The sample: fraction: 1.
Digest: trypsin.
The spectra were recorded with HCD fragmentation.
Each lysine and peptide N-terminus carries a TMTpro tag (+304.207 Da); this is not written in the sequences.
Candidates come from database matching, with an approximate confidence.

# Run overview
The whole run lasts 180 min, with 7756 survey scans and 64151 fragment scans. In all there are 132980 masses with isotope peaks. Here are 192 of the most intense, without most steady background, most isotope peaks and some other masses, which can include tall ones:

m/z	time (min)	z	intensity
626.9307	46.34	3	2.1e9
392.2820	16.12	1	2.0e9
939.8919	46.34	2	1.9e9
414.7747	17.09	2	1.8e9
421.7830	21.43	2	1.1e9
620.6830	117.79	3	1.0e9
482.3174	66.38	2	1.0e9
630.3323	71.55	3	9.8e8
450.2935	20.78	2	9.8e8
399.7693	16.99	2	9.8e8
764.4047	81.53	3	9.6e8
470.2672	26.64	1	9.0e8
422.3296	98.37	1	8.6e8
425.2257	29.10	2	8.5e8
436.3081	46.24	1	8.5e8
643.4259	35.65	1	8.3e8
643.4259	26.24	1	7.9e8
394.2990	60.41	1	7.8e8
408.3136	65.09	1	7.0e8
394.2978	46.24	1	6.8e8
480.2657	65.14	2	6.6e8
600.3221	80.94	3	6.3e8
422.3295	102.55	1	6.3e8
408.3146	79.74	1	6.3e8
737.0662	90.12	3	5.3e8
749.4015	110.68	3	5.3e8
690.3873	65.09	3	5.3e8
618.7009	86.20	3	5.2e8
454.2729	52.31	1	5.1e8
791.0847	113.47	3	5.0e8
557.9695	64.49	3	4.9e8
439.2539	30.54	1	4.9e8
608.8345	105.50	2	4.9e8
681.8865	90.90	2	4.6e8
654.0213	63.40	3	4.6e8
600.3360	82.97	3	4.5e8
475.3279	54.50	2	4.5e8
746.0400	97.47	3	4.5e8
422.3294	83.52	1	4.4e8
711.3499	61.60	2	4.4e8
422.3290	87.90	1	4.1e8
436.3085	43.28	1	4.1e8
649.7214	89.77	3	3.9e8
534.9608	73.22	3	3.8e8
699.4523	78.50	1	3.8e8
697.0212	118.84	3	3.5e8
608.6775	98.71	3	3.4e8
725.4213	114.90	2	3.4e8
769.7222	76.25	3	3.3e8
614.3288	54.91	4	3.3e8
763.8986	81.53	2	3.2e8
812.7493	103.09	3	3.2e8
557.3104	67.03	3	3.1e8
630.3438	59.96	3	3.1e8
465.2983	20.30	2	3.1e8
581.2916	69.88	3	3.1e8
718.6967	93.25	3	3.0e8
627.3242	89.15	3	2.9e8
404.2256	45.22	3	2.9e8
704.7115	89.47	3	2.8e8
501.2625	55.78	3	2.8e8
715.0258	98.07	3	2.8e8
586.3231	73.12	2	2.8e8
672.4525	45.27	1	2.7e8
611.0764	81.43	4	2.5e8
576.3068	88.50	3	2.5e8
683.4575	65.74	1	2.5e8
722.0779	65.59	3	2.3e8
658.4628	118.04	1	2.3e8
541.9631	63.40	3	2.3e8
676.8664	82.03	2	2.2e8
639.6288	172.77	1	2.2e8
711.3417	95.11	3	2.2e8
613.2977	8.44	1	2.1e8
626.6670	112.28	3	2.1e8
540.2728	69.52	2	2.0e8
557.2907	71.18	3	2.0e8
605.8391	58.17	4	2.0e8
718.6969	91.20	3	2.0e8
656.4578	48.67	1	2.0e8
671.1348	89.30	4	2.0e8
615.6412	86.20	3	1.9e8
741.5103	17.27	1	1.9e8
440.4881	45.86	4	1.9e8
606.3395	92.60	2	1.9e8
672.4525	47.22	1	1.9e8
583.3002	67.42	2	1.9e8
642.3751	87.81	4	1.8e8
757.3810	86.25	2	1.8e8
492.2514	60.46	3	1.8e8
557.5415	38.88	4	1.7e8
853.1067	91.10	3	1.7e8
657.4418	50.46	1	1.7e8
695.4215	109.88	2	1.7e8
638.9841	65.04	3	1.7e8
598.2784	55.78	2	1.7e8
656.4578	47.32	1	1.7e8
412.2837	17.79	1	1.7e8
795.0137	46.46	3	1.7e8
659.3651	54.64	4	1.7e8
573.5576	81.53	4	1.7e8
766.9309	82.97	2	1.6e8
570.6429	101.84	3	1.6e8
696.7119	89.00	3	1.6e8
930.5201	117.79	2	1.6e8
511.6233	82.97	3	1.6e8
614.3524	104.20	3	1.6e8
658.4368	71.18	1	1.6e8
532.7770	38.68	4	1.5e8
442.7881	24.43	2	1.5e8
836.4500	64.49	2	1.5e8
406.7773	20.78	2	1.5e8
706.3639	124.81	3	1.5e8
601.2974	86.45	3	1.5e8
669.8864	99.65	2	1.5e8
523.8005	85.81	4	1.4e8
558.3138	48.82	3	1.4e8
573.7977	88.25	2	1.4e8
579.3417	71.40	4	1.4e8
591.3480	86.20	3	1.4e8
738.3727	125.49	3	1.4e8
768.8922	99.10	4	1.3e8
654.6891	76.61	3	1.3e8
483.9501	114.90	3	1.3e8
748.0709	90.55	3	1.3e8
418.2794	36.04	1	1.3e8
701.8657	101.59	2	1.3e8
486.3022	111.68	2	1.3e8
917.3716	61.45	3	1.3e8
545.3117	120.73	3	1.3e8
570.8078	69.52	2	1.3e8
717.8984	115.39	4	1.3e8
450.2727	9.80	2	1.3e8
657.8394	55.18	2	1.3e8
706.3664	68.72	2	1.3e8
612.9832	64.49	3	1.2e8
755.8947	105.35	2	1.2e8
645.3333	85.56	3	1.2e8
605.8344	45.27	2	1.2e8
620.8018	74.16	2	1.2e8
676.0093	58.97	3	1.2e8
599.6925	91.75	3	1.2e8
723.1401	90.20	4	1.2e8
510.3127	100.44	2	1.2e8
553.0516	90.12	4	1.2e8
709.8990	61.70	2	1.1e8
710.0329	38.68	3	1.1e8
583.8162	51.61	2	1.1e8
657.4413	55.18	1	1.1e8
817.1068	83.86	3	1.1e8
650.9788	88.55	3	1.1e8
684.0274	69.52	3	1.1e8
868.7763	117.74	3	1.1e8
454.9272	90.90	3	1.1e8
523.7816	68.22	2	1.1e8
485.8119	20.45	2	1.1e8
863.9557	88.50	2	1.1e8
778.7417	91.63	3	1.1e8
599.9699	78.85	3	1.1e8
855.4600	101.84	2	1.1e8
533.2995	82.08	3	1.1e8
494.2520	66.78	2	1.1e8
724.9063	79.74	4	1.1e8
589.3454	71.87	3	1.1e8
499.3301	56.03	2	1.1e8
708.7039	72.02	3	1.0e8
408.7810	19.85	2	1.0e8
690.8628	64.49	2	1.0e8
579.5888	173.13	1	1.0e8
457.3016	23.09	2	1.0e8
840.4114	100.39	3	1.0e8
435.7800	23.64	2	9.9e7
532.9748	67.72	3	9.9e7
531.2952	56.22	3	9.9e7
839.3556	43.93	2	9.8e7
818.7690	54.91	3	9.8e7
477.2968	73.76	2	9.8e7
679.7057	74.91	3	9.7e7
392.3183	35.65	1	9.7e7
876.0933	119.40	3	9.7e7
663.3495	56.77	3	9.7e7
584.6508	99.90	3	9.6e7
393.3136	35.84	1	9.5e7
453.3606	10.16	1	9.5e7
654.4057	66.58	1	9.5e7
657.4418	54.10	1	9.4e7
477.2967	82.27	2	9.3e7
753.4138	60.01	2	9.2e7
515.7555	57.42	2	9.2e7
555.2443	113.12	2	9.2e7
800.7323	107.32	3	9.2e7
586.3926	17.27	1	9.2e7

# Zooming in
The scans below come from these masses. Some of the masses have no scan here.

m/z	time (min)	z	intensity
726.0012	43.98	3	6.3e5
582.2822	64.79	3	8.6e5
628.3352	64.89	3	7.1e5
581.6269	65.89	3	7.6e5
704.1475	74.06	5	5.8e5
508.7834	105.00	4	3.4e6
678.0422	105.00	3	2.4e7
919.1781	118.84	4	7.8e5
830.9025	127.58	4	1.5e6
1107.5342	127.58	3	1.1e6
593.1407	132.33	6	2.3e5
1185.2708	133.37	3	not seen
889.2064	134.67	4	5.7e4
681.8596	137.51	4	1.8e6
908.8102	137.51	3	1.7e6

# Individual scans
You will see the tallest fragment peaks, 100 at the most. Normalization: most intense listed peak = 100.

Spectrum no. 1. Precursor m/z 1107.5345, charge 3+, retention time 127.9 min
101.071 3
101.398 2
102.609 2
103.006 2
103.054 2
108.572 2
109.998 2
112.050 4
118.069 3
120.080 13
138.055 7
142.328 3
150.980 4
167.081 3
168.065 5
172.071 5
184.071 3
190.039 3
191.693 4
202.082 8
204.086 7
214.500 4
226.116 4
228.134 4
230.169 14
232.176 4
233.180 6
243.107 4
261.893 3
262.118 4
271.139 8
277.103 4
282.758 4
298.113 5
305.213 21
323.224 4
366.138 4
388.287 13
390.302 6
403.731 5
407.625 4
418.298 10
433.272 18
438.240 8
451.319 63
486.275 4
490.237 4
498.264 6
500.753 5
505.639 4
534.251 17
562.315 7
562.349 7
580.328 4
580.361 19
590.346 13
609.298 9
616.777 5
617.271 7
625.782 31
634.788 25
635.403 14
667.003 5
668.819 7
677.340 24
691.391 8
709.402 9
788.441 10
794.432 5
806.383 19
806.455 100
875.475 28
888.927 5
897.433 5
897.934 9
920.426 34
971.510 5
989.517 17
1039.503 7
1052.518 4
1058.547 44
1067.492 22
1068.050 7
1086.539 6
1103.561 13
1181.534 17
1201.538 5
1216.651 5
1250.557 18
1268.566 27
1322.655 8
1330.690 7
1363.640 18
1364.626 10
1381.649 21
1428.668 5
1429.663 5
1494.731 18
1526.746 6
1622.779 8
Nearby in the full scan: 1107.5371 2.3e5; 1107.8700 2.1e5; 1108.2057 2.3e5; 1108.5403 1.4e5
Fragment ions:
- 451.319: y1+
- 580.361: y2+
- 709.402: y3+
- 806.455: y4+
- 403.731: y4++
- 1201.538: y7+
- 1428.668: y9+
- 433.272: b1+
- 562.315: b2+
- 677.340: b3+
- 806.383: b4+
- 920.426: b5+
- 1067.492: b6+
- 1181.534: b7+
- 1268.566: b8+
- 1381.649: b9+
- 1494.731: b10+
- 1622.779: b11+
- 562.349: y2-H2O+
- 691.391: y3-H2O+
- 788.441: y4-H2O+
- 875.475: y5-H3PO4+
- 438.240: y5-H3PO4++
- 989.517: y6-H3PO4+
- 1103.561: y7-H3PO4+
- 1216.651: y8-H3PO4+
- 1330.690: y9-H3PO4+
- 1250.557: b8-H2O+
- 1363.640: b9-H2O+
- 1364.626: b9-NH3+
- 1039.503: a6+
- 172.071: int(NG)
- 184.071: int(NS-H2O)
- 202.082: int(NS)
- 228.134: int(NL)
- 243.107: int(QN)
- 262.118: int(NF)
- 271.139: int(NGV)
- 101.071: imm(Q)
- 120.080: imm(F)
- 305.213: tag ion
- 1429.663: y9+ iso1
Proposed sequence: QEDENFNSLLQNGVNLNNS(ph)PEEK
Estimated confidence: 99%

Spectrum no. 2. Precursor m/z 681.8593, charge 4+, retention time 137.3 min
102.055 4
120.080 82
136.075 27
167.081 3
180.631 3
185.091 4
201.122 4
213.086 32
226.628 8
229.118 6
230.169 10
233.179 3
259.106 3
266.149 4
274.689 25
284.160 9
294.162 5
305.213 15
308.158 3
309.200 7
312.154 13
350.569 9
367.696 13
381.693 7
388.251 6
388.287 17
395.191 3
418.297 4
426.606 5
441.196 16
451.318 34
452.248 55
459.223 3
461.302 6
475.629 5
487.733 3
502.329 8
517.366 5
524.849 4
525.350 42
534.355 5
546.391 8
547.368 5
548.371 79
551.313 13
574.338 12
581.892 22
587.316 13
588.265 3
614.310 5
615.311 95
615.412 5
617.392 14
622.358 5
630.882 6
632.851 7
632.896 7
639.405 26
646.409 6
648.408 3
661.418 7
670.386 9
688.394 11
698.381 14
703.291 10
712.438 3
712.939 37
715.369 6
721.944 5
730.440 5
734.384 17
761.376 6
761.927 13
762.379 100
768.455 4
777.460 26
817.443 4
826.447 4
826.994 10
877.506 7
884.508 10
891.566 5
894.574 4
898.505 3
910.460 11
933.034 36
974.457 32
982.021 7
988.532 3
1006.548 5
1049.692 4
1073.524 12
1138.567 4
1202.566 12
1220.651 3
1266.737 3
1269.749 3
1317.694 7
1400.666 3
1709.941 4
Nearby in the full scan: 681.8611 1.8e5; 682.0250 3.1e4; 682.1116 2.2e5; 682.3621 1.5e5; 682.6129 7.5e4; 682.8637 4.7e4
Fragment ions:
- 451.318: y1+
- 548.371: y2+
- 274.689: y2++
- 715.369: y3+
- 574.338: y4++
- 630.882: y5++
- 688.394: y6++
- 761.927: y7++
- 826.447: y8++
- 982.021: y11++
- 452.248: b1+
- 615.311: b2+
- 762.379: b3+
- 974.457: b5+
- 1073.524: b6+
- 1202.566: b7+
- 617.392: y3-H3PO4+
- 309.200: y3-H3PO4++
- 1049.692: y4-H3PO4+
- 525.350: y4-H3PO4++
- 581.892: y5-H3PO4++
- 639.405: y6-H3PO4++
- 712.939: y7-H3PO4++
- 777.460: y8-H3PO4++
- 817.443: y8-H2O++
- 826.994: y9-H3PO4++
- 884.508: y10-H3PO4++
- 933.034: y11-H3PO4++
- 551.313: b2-CH4SO+
- 698.381: b3-CH4SO+
- 910.460: b5-CH4SO+
- 1138.567: b7-CH4SO+
- 1400.666: b9-CH4SO+
- 587.316: a2+
- 734.384: a3+
- 185.091: int(PD-CO)
- 201.122: int(VE-CO)
- 213.086: int(PD)
- 229.118: int(VE)
- 312.154: int(PDV)
- 441.196: int(PDVE)
- 459.223: int(FPDV)
- 546.391: int(IK)
- 588.265: int(PDVEF)
- 661.418: int(DIK)
- 703.291: int(PDVEFD)
- 102.055: imm(E)
- 120.080: imm(F)
- 136.075: imm(Y)
- 305.213: tag ion
Proposed sequence: M(ox)YFPDVEFDIKS(ph)PK
Estimated confidence: 99%

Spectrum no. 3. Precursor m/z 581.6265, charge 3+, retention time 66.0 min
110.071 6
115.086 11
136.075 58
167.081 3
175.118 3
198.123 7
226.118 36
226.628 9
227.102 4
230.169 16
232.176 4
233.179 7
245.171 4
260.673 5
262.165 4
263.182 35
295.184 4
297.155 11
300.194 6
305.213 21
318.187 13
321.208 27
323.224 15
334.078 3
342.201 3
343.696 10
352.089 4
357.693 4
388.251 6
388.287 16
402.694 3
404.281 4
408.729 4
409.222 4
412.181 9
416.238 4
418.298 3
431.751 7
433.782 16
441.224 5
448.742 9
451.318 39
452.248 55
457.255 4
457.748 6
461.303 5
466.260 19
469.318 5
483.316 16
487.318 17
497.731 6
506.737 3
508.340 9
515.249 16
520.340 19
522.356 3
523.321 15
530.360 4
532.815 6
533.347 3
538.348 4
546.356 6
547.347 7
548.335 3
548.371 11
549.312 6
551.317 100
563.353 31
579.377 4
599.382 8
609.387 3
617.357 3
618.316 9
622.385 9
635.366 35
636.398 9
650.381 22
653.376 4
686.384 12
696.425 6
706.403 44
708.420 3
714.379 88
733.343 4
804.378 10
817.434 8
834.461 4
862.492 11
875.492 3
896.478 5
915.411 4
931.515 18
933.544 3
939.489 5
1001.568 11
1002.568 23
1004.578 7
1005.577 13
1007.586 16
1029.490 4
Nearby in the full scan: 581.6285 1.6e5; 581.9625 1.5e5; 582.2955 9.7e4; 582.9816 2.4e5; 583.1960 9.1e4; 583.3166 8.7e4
Fragment ions:
- 451.318: y1+
- 618.316: y2+
- 733.343: y3+
- 804.378: y4+
- 402.694: y4++
- 1029.490: y6+
- 515.249: y6++
- 452.248: b1+
- 551.317: b2+
- 714.379: b3+
- 939.489: b5+
- 520.340: y2-H3PO4+
- 260.673: y2-H3PO4++
- 635.366: y3-H3PO4+
- 318.187: y3-H3PO4++
- 706.403: y4-H3PO4+
- 834.461: y5-H3PO4+
- 915.411: y5-NH3+
- 931.515: y6-H3PO4+
- 466.260: y6-H3PO4++
- 506.737: y6-NH3++
- 487.318: b2-CH4SO+
- 650.381: b3-CH4SO+
- 875.492: b5-CH4SO+
- 523.321: a2+
- 686.384: a3+
- 198.123: int(PQ-CO)
- 226.118: int(PQ)
- 297.155: int(PQA)
- 412.181: int(PQAD)
- 136.075: imm(Y)
- 305.213: tag ion
Proposed sequence: M(ox)VYPQADS(ph)K
Estimated confidence: 99%

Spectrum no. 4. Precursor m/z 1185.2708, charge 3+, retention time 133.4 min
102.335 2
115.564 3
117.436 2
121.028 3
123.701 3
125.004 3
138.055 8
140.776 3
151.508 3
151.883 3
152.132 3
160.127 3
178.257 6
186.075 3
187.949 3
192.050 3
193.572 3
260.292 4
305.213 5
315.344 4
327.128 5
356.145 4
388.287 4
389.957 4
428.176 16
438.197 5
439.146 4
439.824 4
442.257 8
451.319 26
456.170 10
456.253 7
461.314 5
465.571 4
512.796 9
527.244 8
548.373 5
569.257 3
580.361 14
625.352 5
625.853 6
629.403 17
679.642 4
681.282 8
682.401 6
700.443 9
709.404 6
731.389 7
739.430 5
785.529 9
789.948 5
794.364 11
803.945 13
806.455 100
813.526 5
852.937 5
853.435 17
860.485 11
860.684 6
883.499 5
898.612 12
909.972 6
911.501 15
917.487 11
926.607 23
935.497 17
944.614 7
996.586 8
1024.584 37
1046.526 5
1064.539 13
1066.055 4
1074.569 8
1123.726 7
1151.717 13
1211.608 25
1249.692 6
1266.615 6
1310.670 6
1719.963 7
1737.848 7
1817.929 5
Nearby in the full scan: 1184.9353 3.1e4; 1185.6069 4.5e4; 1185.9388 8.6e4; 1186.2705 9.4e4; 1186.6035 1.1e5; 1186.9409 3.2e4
Fragment ions:
- 451.319: y1+
- 580.361: y2+
- 709.404: y3+
- 806.455: y4+
- 935.497: y5+
- 461.314: b1+
- 911.501: b5+
- 456.253: b5++
- 1024.584: b6+
- 512.796: b6++
- 1249.692: b9+
- 625.352: b9++
- 731.389: b11++
- 852.937: b13++
- 1817.929: b14+
- 917.487: y5-H2O+
- 1046.526: y6-NH3+
- 629.403: b3-H3PO4+
- 700.443: b4-H3PO4+
- 813.526: b5-H3PO4+
- 926.607: b6-H3PO4+
- 1151.717: b9-H3PO4+
- 682.401: b11-H3PO4++
- 739.430: b12-H3PO4++
- 803.945: b13-H3PO4++
- 1719.963: b14-H3PO4+
- 860.485: b14-H3PO4++
- 996.586: a6+
- 327.128: int(PDN)
- 356.145: int(EPE)
- 428.176: int(PSNE)
- 438.197: int(PGAPD)
- 456.170: int(PDNE)
- 527.244: int(PSNEV)
- 569.257: int(PDNEL)
- 305.213: tag ion
- 625.853: b9++ iso1
Proposed sequence: RVS(ph)AILPGAPDNELPSNEVFQEPEEK
Estimated confidence: 95%

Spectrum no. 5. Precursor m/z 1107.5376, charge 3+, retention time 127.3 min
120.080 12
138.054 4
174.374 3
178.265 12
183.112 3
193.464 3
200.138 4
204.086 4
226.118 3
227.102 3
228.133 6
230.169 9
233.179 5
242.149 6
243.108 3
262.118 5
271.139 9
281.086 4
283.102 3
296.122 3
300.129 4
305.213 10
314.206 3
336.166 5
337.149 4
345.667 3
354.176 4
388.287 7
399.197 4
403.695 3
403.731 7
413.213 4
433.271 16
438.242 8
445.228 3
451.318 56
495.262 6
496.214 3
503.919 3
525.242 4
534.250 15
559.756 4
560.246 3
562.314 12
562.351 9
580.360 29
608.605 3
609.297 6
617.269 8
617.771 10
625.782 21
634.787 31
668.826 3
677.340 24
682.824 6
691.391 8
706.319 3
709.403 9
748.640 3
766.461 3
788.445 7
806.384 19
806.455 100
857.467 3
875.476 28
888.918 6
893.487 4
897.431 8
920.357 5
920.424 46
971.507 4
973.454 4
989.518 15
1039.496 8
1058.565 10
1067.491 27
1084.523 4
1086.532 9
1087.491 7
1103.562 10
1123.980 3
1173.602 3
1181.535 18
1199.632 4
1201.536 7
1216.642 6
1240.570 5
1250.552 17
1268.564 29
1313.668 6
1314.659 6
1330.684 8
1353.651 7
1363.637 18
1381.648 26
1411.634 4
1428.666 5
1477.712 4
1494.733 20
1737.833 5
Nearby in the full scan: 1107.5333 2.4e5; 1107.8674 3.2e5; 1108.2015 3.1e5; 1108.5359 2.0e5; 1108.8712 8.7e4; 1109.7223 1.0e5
Same precursor as scan 1. Recurring here: that scan's b10+, y1+, y2+, y3+, y4+, y4++, y7+ and y9+.
Fragment ions:
- 451.318: y1+
- 580.360: y2+
- 709.403: y3+
- 806.455: y4+
- 403.731: y4++
- 973.454: y5+
- 1087.491: y6+
- 1201.536: y7+
- 1428.666: y9+
- 433.271: b1+
- 562.314: b2+
- 677.340: b3+
- 806.384: b4+
- 920.424: b5+
- 1067.491: b6+
- 1181.535: b7+
- 1268.564: b8+
- 1381.648: b9+
- 1494.733: b10+
- 562.351: y2-H2O+
- 691.391: y3-H2O+
- 788.445: y4-H2O+
- 875.476: y5-H3PO4+
- 438.242: y5-H3PO4++
- 989.518: y6-H3PO4+
- 495.262: y6-H3PO4++
- 1103.562: y7-H3PO4+
- 1216.642: y8-H3PO4+
- 1330.684: y9-H3PO4+
- 1411.634: y9-NH3+
- 706.319: y9-NH3++
- 1250.552: b8-H2O+
- 1363.637: b9-H2O+
- 1477.712: b10-NH3+
- 1039.496: a6+
- 1240.570: a8+
- 1353.651: a9+
- 200.138: int(NL-CO)
- 227.102: int(PE)
- 228.133: int(NL)
- 242.149: int(LQ)
- 243.108: int(QN)
- 262.118: int(NF)
- 271.139: int(NGV)
- 300.129: int(QNG)
- 314.206: int(SLL)
- 399.197: int(QNGV)
- 413.213: int(LQNG)
- 120.080: imm(F)
- 305.213: tag ion
Proposed sequence: QEDENFNSLLQNGVNLNNS(ph)PEEK
Estimated confidence: 99%

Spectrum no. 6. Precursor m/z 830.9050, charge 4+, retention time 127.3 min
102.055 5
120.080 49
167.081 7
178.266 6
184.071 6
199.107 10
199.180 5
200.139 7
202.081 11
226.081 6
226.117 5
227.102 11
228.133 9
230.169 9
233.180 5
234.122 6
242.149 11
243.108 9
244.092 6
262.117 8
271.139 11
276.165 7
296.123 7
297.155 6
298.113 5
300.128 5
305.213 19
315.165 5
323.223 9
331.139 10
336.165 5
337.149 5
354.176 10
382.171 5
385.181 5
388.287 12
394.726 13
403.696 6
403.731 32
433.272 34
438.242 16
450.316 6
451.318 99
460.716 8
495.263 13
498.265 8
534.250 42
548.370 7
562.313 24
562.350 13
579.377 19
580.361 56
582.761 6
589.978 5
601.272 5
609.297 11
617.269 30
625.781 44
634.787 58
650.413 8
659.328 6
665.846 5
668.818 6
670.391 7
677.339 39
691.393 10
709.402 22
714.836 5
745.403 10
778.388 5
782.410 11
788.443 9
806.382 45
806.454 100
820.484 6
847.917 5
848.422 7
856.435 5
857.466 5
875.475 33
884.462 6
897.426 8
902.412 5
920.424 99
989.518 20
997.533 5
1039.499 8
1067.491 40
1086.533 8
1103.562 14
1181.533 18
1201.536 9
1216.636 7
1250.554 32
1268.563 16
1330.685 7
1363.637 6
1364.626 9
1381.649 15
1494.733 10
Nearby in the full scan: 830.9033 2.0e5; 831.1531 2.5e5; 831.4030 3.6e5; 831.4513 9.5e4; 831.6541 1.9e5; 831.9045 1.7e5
Same neutral mass as scan 5, in a different charge state and at about the same time. The peaks in common include that scan's b9+, b10+, y1+, y2+, y3+, y4+, y4++ and y7+.
Fragment ions:
- 451.318: y1+
- 580.361: y2+
- 709.402: y3+
- 806.454: y4+
- 403.731: y4++
- 1201.536: y7+
- 601.272: y7++
- 714.836: y9++
- 433.272: b1+
- 562.313: b2+
- 677.339: b3+
- 806.382: b4+
- 920.424: b5+
- 1067.491: b6+
- 1181.533: b7+
- 1268.563: b8+
- 1381.649: b9+
- 1494.733: b10+
- 562.350: y2-H2O+
- 691.393: y3-H2O+
- 788.443: y4-H2O+
- 394.726: y4-H2O++
- 875.475: y5-H3PO4+
- 438.242: y5-H3PO4++
- 989.518: y6-H3PO4+
- 495.263: y6-H3PO4++
- 1103.562: y7-H3PO4+
- 1216.636: y8-H3PO4+
- 1330.685: y9-H3PO4+
- 665.846: y9-H3PO4++
- 659.328: b3-H2O+
- 902.412: b5-H2O+
- 1250.554: b8-H2O+
- 1363.637: b9-H2O+
- 1364.626: b9-NH3+
- 778.388: a4+
- 1039.499: a6+
- 184.071: int(NS-H2O)
- 199.107: int(PE-CO)
- 200.139: int(NL-CO)
- 202.081: int(NS)
- 226.081: int(EN-H2O)
- 227.102: int(PE)
- 228.133: int(NL)
- 234.122: int(NF-CO)
- 242.149: int(LQ)
- 243.108: int(QN)
- 244.092: int(EN)
- 262.117: int(NF)
- 271.139: int(NGV)
- 297.155: int(NSL-H2O)
- 300.128: int(QNG)
- 315.165: int(NSL)
- 385.181: int(NGVN)
- 102.055: imm(E)
- 120.080: imm(F)
- 305.213: tag ion
Proposed sequence: QEDENFNSLLQNGVNLNNS(ph)PEEK
Estimated confidence: 99%

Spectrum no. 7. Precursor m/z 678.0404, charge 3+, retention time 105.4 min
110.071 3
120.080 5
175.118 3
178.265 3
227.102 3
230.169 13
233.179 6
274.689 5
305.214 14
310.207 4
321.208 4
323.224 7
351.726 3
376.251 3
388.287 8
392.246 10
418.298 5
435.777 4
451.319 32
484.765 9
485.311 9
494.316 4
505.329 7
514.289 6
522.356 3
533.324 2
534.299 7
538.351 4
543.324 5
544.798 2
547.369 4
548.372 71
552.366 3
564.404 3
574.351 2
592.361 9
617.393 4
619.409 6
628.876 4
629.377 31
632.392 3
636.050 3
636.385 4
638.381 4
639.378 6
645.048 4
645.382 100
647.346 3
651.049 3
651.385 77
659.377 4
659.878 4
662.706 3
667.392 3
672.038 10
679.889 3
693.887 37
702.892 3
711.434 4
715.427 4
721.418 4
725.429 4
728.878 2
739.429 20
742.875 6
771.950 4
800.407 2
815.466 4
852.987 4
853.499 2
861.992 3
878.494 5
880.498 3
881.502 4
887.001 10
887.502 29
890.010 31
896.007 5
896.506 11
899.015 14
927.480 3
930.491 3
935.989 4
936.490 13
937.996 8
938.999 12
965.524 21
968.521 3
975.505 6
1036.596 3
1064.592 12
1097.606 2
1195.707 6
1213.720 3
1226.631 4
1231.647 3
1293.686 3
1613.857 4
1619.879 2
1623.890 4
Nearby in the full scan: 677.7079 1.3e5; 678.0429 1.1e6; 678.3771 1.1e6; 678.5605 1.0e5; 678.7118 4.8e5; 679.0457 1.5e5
Fragment ions:
- 451.319: y1+
- 548.372: y2+
- 274.689: y2++
- 968.521: y5+
- 484.765: y5++
- 534.299: y6++
- 1293.686: y8+
- 647.346: y8++
- 392.246: b1+
- 505.329: b2+
- 592.361: b3+
- 739.429: b4+
- 965.524: b6+
- 1064.592: b7+
- 659.377: b9++
- 742.875: b10++
- 617.393: y3-H3PO4+
- 435.777: y5-H3PO4++
- 485.311: y6-H3PO4++
- 1195.707: y8-H3PO4+
- 771.950: y11-H3PO4++
- 574.351: b3-H2O+
- 721.418: b4-H2O+
- 693.887: b10-H3PO4++
- 711.434: a4+
- 1036.596: a7+
- 645.382: precursor-H3PO4+++
- 672.038: precursor-H2O+++
- 227.102: int(PE)
- 120.080: imm(F)
- 305.214: tag ion
- 659.878: b9++ iso1
Proposed sequence: SISFPEVPRS(ph)PK
Estimated confidence: 99%

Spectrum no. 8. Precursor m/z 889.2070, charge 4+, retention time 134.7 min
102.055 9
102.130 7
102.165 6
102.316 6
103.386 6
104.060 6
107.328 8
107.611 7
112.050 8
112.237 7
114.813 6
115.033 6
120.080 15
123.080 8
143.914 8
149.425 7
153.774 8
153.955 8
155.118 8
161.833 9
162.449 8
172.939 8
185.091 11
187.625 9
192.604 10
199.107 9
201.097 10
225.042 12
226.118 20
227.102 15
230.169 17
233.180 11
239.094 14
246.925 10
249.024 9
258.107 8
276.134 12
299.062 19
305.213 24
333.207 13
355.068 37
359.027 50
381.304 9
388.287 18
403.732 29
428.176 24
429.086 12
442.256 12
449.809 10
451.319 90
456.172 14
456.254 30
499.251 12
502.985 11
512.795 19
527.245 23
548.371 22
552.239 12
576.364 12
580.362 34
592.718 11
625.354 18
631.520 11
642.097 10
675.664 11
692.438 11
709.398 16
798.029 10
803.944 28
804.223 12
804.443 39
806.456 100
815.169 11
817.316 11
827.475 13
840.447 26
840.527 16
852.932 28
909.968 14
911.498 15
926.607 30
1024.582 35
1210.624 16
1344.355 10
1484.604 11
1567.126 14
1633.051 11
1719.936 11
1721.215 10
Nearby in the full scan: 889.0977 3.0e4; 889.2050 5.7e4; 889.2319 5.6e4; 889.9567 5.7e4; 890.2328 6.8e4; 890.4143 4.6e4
The same neutral mass as scan 4, in a different charge state. The peaks in common include that scan's b6+, b6++, b9++, b13++, y1+, y2+, y3+ and y4+.
Fragment ions:
- 451.319: y1+
- 580.362: y2+
- 709.398: y3+
- 806.456: y4+
- 403.732: y4++
- 1210.624: y7+
- 911.498: b5+
- 456.254: b5++
- 1024.582: b6+
- 512.795: b6++
- 625.354: b9++
- 852.932: b13++
- 926.607: b6-H3PO4+
- 576.364: b9-H3PO4++
- 803.944: b13-H3PO4++
- 226.118: int(PGA)
- 428.176: int(PSNE)
- 456.172: int(PDNE)
- 527.245: int(PSNEV)
- 552.239: int(PGAPDN)
- 102.055: imm(E)
- 120.080: imm(F)
- 305.213: tag ion
- 804.443: b13-H3PO4++ iso1
Proposed sequence: RVS(ph)AILPGAPDNELPSNEVFQEPEEK
Estimated confidence: 85%

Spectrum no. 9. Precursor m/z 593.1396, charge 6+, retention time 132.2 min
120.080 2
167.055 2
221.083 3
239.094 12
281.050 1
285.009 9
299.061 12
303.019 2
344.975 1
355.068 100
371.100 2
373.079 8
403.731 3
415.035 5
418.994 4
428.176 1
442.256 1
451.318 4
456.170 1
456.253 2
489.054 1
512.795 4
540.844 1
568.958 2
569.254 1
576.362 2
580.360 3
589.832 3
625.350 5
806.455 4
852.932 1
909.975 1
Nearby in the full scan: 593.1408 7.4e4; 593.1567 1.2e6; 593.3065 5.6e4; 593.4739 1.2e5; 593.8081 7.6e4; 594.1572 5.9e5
Same neutral mass as scan 4, in a different charge state. Shared peaks include scan 4's b5++, b6++, b9++, b13++, y1+, y2+ and y4+.
Fragment ions:
- 451.318: y1+
- 580.360: y2+
- 806.455: y4+
- 403.731: y4++
- 456.253: b5++
- 512.795: b6++
- 589.832: b8++
- 625.350: b9++
- 852.932: b13++
- 540.844: b8-H3PO4++
- 576.362: b9-H3PO4++
- 120.080: imm(F)
Proposed sequence: RVS(ph)AILPGAPDNELPSNEVFQEPEEK
Estimated confidence: 80%

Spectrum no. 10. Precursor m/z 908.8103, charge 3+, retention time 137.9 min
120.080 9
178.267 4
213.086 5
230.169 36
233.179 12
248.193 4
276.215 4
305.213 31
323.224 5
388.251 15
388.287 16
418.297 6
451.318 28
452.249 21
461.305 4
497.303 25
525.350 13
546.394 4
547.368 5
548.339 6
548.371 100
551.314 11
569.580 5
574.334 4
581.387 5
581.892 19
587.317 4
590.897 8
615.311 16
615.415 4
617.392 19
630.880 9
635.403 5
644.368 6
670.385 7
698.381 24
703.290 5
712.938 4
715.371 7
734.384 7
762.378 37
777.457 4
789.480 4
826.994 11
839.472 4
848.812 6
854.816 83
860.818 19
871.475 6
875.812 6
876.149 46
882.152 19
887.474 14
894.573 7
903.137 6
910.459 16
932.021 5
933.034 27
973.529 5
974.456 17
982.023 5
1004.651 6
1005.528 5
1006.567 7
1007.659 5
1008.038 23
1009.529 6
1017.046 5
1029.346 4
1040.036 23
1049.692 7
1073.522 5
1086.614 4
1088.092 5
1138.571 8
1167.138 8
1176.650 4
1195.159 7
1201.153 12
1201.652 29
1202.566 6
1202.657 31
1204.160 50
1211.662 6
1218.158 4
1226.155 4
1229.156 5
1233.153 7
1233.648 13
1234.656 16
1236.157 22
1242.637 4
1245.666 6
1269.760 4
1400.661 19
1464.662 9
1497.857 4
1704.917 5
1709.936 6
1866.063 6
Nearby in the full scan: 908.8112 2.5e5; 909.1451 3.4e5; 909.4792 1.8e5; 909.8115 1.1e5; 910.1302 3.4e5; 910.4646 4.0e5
Same neutral mass as scan 2, in a different charge state. The peaks in common include scan 2's b6+, b7+, y1+, y2+, y3+, y4++, y5++ and y11++.
Fragment ions:
- 451.318: y1+
- 548.371: y2+
- 715.371: y3+
- 574.334: y4++
- 630.880: y5++
- 982.023: y11++
- 452.249: b1+
- 615.311: b2+
- 762.378: b3+
- 974.456: b5+
- 1073.522: b6+
- 1202.566: b7+
- 1464.662: b9+
- 1005.528: b11++
- 617.392: y3-H3PO4+
- 1049.692: y4-H3PO4+
- 525.350: y4-H3PO4++
- 581.892: y5-H3PO4++
- 712.938: y7-H3PO4++
- 777.457: y8-H3PO4++
- 826.994: y9-H3PO4++
- 933.034: y11-H3PO4++
- 1006.567: y12-H3PO4++
- 1088.092: y13-H3PO4++
- 551.314: b2-CH4SO+
- 698.381: b3-CH4SO+
- 910.459: b5-CH4SO+
- 1009.529: b6-CH4SO+
- 1138.571: b7-CH4SO+
- 1400.661: b9-CH4SO+
- 1040.036: b12-H3PO4++
- 587.317: a2+
- 734.384: a3+
- 876.149: precursor-H3PO4+++
- 887.474: precursor-CH4SO+++
- 903.137: precursor-NH3+++
- 703.290: int(PDVEFD)
- 120.080: imm(F)
- 305.213: tag ion
Proposed sequence: M(ox)YFPDVEFDIKS(ph)PK
Estimated confidence: 99%

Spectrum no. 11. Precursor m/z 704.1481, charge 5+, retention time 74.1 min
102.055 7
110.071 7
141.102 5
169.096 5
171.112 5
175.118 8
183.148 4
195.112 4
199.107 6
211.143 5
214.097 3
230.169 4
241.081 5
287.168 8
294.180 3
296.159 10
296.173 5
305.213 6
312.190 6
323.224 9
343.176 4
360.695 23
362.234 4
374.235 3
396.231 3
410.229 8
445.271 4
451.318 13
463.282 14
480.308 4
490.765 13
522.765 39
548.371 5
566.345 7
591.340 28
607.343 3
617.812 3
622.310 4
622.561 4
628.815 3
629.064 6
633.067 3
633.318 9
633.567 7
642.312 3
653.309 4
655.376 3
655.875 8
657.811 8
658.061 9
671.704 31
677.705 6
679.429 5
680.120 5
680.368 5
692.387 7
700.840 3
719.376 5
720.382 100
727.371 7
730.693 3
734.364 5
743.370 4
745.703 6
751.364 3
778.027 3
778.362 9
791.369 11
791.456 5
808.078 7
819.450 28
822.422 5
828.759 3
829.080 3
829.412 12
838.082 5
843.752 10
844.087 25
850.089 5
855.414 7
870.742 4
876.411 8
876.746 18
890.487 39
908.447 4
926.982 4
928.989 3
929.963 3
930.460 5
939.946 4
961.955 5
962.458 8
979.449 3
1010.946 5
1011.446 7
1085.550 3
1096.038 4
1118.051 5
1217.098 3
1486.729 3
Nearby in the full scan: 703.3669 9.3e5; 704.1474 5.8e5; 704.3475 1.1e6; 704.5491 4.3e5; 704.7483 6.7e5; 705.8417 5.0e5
Fragment ions:
- 175.118: y1+
- 791.369: y7+
- 522.765: y9++
- 1010.946: y18++
- 778.027: y21+++
- 876.411: y24+++
- 362.234: b1+
- 463.282: b2+
- 591.340: b3+
- 720.382: b4+
- 819.450: b5+
- 890.487: b6+
- 727.371: y7-CH4SO+
- 490.765: y9-CH4SO++
- 961.955: y18-H3PO4++
- 445.271: b2-H2O+
- 692.387: a4+
- 791.456: a5+
- 294.180: int(TPL-H2O)
- 296.159: int(PPT)
- 312.190: int(TPL)
- 607.343: int(PPTPLT)
- 102.055: imm(E)
- 110.071: imm(H)
- 305.213: tag ion
- 778.362: y21+++ iso1
- 876.746: y24+++ iso1
- 962.458: y18-H3PO4++ iso1
- 1011.446: y18++ iso1
Proposed sequence: GTQEVAPPTPLTPTSHTANTS(ph)PRPVSGM(ox)ER
Estimated confidence: 75%
Runners-up: GTQEVAPPTPLTPTS(ph)HTANTSPRPVSGM(ox)ER (5%)
Localization is not certain.

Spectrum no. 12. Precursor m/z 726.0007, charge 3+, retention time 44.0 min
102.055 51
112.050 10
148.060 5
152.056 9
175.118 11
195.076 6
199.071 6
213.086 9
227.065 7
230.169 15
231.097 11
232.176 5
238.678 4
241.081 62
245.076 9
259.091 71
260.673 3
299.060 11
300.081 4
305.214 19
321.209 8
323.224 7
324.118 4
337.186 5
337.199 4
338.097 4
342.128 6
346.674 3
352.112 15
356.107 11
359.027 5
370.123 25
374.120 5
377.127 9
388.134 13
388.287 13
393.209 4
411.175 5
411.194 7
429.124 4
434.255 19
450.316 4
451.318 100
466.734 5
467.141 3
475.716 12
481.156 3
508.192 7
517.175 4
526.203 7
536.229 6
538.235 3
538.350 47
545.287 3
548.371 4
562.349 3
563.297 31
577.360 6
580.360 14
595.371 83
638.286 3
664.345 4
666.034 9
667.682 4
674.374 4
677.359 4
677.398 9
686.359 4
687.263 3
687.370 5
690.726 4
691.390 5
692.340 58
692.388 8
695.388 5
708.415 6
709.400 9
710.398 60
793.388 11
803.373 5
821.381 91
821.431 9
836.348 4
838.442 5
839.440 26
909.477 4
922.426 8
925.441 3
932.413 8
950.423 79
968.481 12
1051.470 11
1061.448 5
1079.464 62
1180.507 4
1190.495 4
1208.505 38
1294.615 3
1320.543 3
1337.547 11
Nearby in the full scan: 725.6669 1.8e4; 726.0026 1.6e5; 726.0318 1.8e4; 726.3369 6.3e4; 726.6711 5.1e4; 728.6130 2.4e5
Fragment ions:
- 451.318: y1+
- 538.350: y2+
- 595.371: y3+
- 710.398: y4+
- 839.440: y5+
- 968.481: y6+
- 434.255: b1+
- 563.297: b2+
- 692.340: b3+
- 821.381: b4+
- 950.423: b5+
- 1079.464: b6+
- 1208.505: b7+
- 1337.547: b8+
- 260.673: y2-H2O++
- 577.360: y3-H2O+
- 692.388: y4-H2O+
- 821.431: y5-H2O+
- 545.287: b2-H2O+
- 803.373: b4-H2O+
- 932.413: b5-H2O+
- 1061.448: b6-H2O+
- 1190.495: b7-H2O+
- 664.345: a3+
- 793.388: a4+
- 922.426: a5+
- 1051.470: a6+
- 1180.507: a7+
- 227.065: int(ED-H2O)
- 231.097: int(EE-CO)
- 241.081: int(EE-H2O)
- 245.076: int(ED)
- 259.091: int(EE)
- 356.107: int(EED-H2O)
- 370.123: int(EEE-H2O)
- 374.120: int(EED)
- 388.134: int(EEE)
- 517.175: int(EEEE)
- 102.055: imm(E)
- 305.214: tag ion
Proposed sequence: EEEEEEEEEDGSK
Estimated confidence: 99%

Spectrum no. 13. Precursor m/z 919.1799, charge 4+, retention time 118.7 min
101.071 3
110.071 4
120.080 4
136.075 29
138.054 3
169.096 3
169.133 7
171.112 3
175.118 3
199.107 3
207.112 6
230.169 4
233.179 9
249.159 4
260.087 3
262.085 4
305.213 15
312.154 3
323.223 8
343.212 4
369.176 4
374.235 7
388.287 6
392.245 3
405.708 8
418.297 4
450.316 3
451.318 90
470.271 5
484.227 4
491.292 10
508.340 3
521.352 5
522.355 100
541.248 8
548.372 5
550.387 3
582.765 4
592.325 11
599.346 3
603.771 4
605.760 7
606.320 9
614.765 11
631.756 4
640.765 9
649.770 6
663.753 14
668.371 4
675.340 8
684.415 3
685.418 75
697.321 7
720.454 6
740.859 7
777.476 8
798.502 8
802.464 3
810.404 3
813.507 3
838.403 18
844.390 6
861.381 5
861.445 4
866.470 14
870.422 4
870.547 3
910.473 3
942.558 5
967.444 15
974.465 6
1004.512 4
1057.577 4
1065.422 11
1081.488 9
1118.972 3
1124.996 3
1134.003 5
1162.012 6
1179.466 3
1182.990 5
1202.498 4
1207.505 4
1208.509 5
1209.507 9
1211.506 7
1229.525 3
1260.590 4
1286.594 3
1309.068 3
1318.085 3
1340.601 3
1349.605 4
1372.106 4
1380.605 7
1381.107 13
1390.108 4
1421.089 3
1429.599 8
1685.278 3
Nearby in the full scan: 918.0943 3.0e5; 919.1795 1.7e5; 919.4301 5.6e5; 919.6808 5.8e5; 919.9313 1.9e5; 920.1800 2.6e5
Fragment ions:
- 451.318: y1+
- 522.355: y2+
- 685.418: y3+
- 343.212: y3++
- 798.502: y4+
- 942.558: y6+
- 1057.577: y7+
- 870.422: y22+++
- 491.292: b1+
- 606.320: b2+
- 1065.422: b5+
- 1179.466: b6+
- 1309.068: b20++
- 675.340: b3-H3PO4+
- 838.403: b4-H3PO4+
- 967.444: b5-H3PO4+
- 1081.488: b6-H3PO4+
- 1162.012: b18-H3PO4++
- 1202.498: b18-NH3++
- 1429.599: b23-H2O++
- 260.087: int(DGS)
- 262.085: int(NM(ox))
- 312.154: int(PVD)
- 369.176: int(GPVD)
- 101.071: imm(Q)
- 110.071: imm(H)
- 136.075: imm(Y)
- 305.213: tag ion
Proposed sequence: WDS(ph)YENM(ox)SADGEVLHTQGPVDGSLYAK
Estimated confidence: 99%

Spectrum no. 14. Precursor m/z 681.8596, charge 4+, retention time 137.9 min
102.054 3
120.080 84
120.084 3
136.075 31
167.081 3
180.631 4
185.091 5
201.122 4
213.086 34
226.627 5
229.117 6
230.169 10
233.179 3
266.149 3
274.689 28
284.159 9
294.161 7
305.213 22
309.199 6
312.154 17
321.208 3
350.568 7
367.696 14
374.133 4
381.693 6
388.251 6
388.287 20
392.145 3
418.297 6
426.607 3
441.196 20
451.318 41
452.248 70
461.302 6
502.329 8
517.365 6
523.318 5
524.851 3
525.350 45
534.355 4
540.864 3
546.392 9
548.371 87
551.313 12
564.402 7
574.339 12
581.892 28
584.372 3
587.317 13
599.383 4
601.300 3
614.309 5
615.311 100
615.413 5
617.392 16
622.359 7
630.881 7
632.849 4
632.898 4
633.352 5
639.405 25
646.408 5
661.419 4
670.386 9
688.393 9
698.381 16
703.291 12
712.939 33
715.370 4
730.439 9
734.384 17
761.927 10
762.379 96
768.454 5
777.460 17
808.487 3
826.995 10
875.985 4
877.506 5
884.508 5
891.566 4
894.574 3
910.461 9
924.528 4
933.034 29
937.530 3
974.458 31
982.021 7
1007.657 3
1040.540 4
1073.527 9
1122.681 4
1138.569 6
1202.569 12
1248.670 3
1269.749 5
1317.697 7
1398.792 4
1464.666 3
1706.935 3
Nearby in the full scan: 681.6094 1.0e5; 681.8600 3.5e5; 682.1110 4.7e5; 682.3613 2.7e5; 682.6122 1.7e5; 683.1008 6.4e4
Same neutral mass as scan 10, at another charge and at about the same time. Recurring here: scan 10's b7+, b9+, y1+, y2+, y3+, y4++, y5++ and y11++.
Fragment ions:
- 451.318: y1+
- 548.371: y2+
- 274.689: y2++
- 715.370: y3+
- 574.339: y4++
- 630.881: y5++
- 688.393: y6++
- 761.927: y7++
- 875.985: y9++
- 982.021: y11++
- 452.248: b1+
- 615.311: b2+
- 762.379: b3+
- 974.458: b5+
- 1073.527: b6+
- 1202.569: b7+
- 1464.666: b9+
- 617.392: y3-H3PO4+
- 309.199: y3-H3PO4++
- 525.350: y4-H3PO4++
- 581.892: y5-H3PO4++
- 639.405: y6-H3PO4++
- 712.939: y7-H3PO4++
- 777.460: y8-H3PO4++
- 826.995: y9-H3PO4++
- 884.508: y10-H3PO4++
- 933.034: y11-H3PO4++
- 551.313: b2-CH4SO+
- 698.381: b3-CH4SO+
- 910.461: b5-CH4SO+
- 1138.569: b7-CH4SO+
- 587.317: a2+
- 734.384: a3+
- 185.091: int(PD-CO)
- 201.122: int(VE-CO)
- 213.086: int(PD)
- 229.117: int(VE)
- 312.154: int(PDV)
- 374.133: int(EFD-H2O)
- 392.145: int(EFD)
- 441.196: int(PDVE)
- 546.392: int(IK)
- 661.419: int(DIK)
- 703.291: int(PDVEFD)
- 808.487: int(FDIK)
- 102.054: imm(E)
- 120.080: imm(F)
- 136.075: imm(Y)
- 305.213: tag ion
Proposed sequence: M(ox)YFPDVEFDIKS(ph)PK
Estimated confidence: 99%

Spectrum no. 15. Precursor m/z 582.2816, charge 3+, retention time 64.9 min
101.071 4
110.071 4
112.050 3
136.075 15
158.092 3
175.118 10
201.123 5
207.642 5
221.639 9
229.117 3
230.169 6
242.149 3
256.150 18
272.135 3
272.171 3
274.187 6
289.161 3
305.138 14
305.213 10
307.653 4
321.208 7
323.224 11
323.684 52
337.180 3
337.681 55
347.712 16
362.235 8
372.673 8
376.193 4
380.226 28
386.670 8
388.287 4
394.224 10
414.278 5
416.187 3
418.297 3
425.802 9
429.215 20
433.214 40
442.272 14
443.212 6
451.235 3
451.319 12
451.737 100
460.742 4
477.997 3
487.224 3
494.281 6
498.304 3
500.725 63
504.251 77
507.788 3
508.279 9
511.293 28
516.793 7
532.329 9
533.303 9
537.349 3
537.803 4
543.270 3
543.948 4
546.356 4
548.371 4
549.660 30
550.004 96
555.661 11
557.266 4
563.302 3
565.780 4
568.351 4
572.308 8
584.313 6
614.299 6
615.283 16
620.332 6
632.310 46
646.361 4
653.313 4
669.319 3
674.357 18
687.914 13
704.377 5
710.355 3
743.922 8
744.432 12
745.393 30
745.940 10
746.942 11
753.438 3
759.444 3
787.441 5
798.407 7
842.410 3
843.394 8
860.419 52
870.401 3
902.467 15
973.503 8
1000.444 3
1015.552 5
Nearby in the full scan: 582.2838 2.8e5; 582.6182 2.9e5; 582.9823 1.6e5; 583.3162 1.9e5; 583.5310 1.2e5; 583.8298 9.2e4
Fragment ions:
- 175.118: y1+
- 289.161: y3+
- 376.193: y4+
- 433.214: y5+
- 504.251: y6+
- 632.310: y7+
- 745.393: y8+
- 860.419: y9+
- 973.503: y10+
- 442.272: b1+
- 221.639: b1++
- 305.138: b2++
- 386.670: b3++
- 443.212: b4++
- 1000.444: b5+
- 500.725: b5++
- 557.266: b6++
- 158.092: y1-NH3+
- 272.135: y3-NH3+
- 416.187: y5-NH3+
- 487.224: y6-NH3+
- 614.299: y7-H2O+
- 615.283: y7-NH3+
- 307.653: y7-H2O++
- 842.410: y9-H2O+
- 843.394: y9-NH3+
- 511.293: b2-H3PO4+
- 256.150: b2-H3PO4++
- 674.357: b3-H3PO4+
- 337.681: b3-H3PO4++
- 787.441: b4-H3PO4+
- 394.224: b4-H3PO4++
- 902.467: b5-H3PO4+
- 451.737: b5-H3PO4++
- 1015.552: b6-H3PO4+
- 508.279: b6-H3PO4++
- 572.308: b7-H3PO4++
- 414.278: a1+
- 201.123: int(ID-CO)
- 229.117: int(ID)
- 242.149: int(LQ)
- 101.071: imm(Q)
- 110.071: imm(H)
- 136.075: imm(Y)
- 305.213: tag ion
Proposed sequence: HS(ph)YIDLQAGSGGR
Estimated confidence: 99%

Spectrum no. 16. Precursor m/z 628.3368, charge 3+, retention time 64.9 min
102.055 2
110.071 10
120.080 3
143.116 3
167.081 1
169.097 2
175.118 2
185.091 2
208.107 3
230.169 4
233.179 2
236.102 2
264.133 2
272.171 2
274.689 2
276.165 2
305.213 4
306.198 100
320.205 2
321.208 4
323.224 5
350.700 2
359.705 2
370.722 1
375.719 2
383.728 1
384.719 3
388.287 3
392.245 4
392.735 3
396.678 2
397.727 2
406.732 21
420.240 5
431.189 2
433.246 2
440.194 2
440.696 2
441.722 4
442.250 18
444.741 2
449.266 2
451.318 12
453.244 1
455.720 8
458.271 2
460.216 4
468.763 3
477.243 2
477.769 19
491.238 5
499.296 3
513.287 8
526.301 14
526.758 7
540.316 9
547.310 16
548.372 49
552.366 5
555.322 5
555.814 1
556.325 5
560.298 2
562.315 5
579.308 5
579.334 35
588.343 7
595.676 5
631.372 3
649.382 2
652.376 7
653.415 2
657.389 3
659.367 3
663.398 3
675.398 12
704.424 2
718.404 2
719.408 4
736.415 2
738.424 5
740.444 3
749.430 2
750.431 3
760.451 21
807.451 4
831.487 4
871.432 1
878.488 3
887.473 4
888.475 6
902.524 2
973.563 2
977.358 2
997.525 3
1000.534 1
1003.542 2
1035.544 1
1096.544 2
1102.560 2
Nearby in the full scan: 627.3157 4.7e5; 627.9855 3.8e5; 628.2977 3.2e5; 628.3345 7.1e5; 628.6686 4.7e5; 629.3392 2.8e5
Fragment ions:
- 451.318: y1+
- 548.372: y2+
- 274.689: y2++
- 663.398: y3+
- 760.451: y4+
- 831.487: y5+
- 902.524: y6+
- 973.563: y7+
- 555.814: y8++
- 392.245: b1+
- 455.720: b5++
- 491.238: b6++
- 526.758: b7++
- 562.315: b3-H3PO4+
- 675.398: b4-H3PO4+
- 406.732: b5-H3PO4++
- 442.250: b6-H3PO4++
- 477.769: b7-H3PO4++
- 513.287: b8-H3PO4++
- 595.676: precursor-H3PO4+++
- 110.071: imm(H)
- 305.213: tag ion
Proposed sequence: STS(ph)LHAAAPDPK
Estimated confidence: 60%
Runners-up: ST(ph)SLHAAAPDPK (30%)
Localization is not certain.

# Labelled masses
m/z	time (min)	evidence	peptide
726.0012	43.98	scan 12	EEEEEEEEEDGSK
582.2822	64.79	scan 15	HS(ph)YIDLQAGSGGR
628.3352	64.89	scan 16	STS(ph)LHAAAPDPK (site uncertain)
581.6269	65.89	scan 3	M(ox)VYPQADS(ph)K
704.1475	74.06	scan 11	GTQEVAPPTPLTPTSHTANTS(ph)PRPVSGM(ox)ER (uncertain)
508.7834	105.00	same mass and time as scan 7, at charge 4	SISFPEVPRS(ph)PK
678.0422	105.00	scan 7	SISFPEVPRS(ph)PK
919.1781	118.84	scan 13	WDS(ph)YENM(ox)SADGEVLHTQGPVDGSLYAK
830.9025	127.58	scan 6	QEDENFNSLLQNGVNLNNS(ph)PEEK
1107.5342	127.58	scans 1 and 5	QEDENFNSLLQNGVNLNNS(ph)PEEK
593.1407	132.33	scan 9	RVS(ph)AILPGAPDNELPSNEVFQEPEEK (uncertain)
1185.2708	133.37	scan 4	RVS(ph)AILPGAPDNELPSNEVFQEPEEK
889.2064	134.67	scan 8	RVS(ph)AILPGAPDNELPSNEVFQEPEEK
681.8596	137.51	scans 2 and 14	M(ox)YFPDVEFDIKS(ph)PK
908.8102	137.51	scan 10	M(ox)YFPDVEFDIKS(ph)PK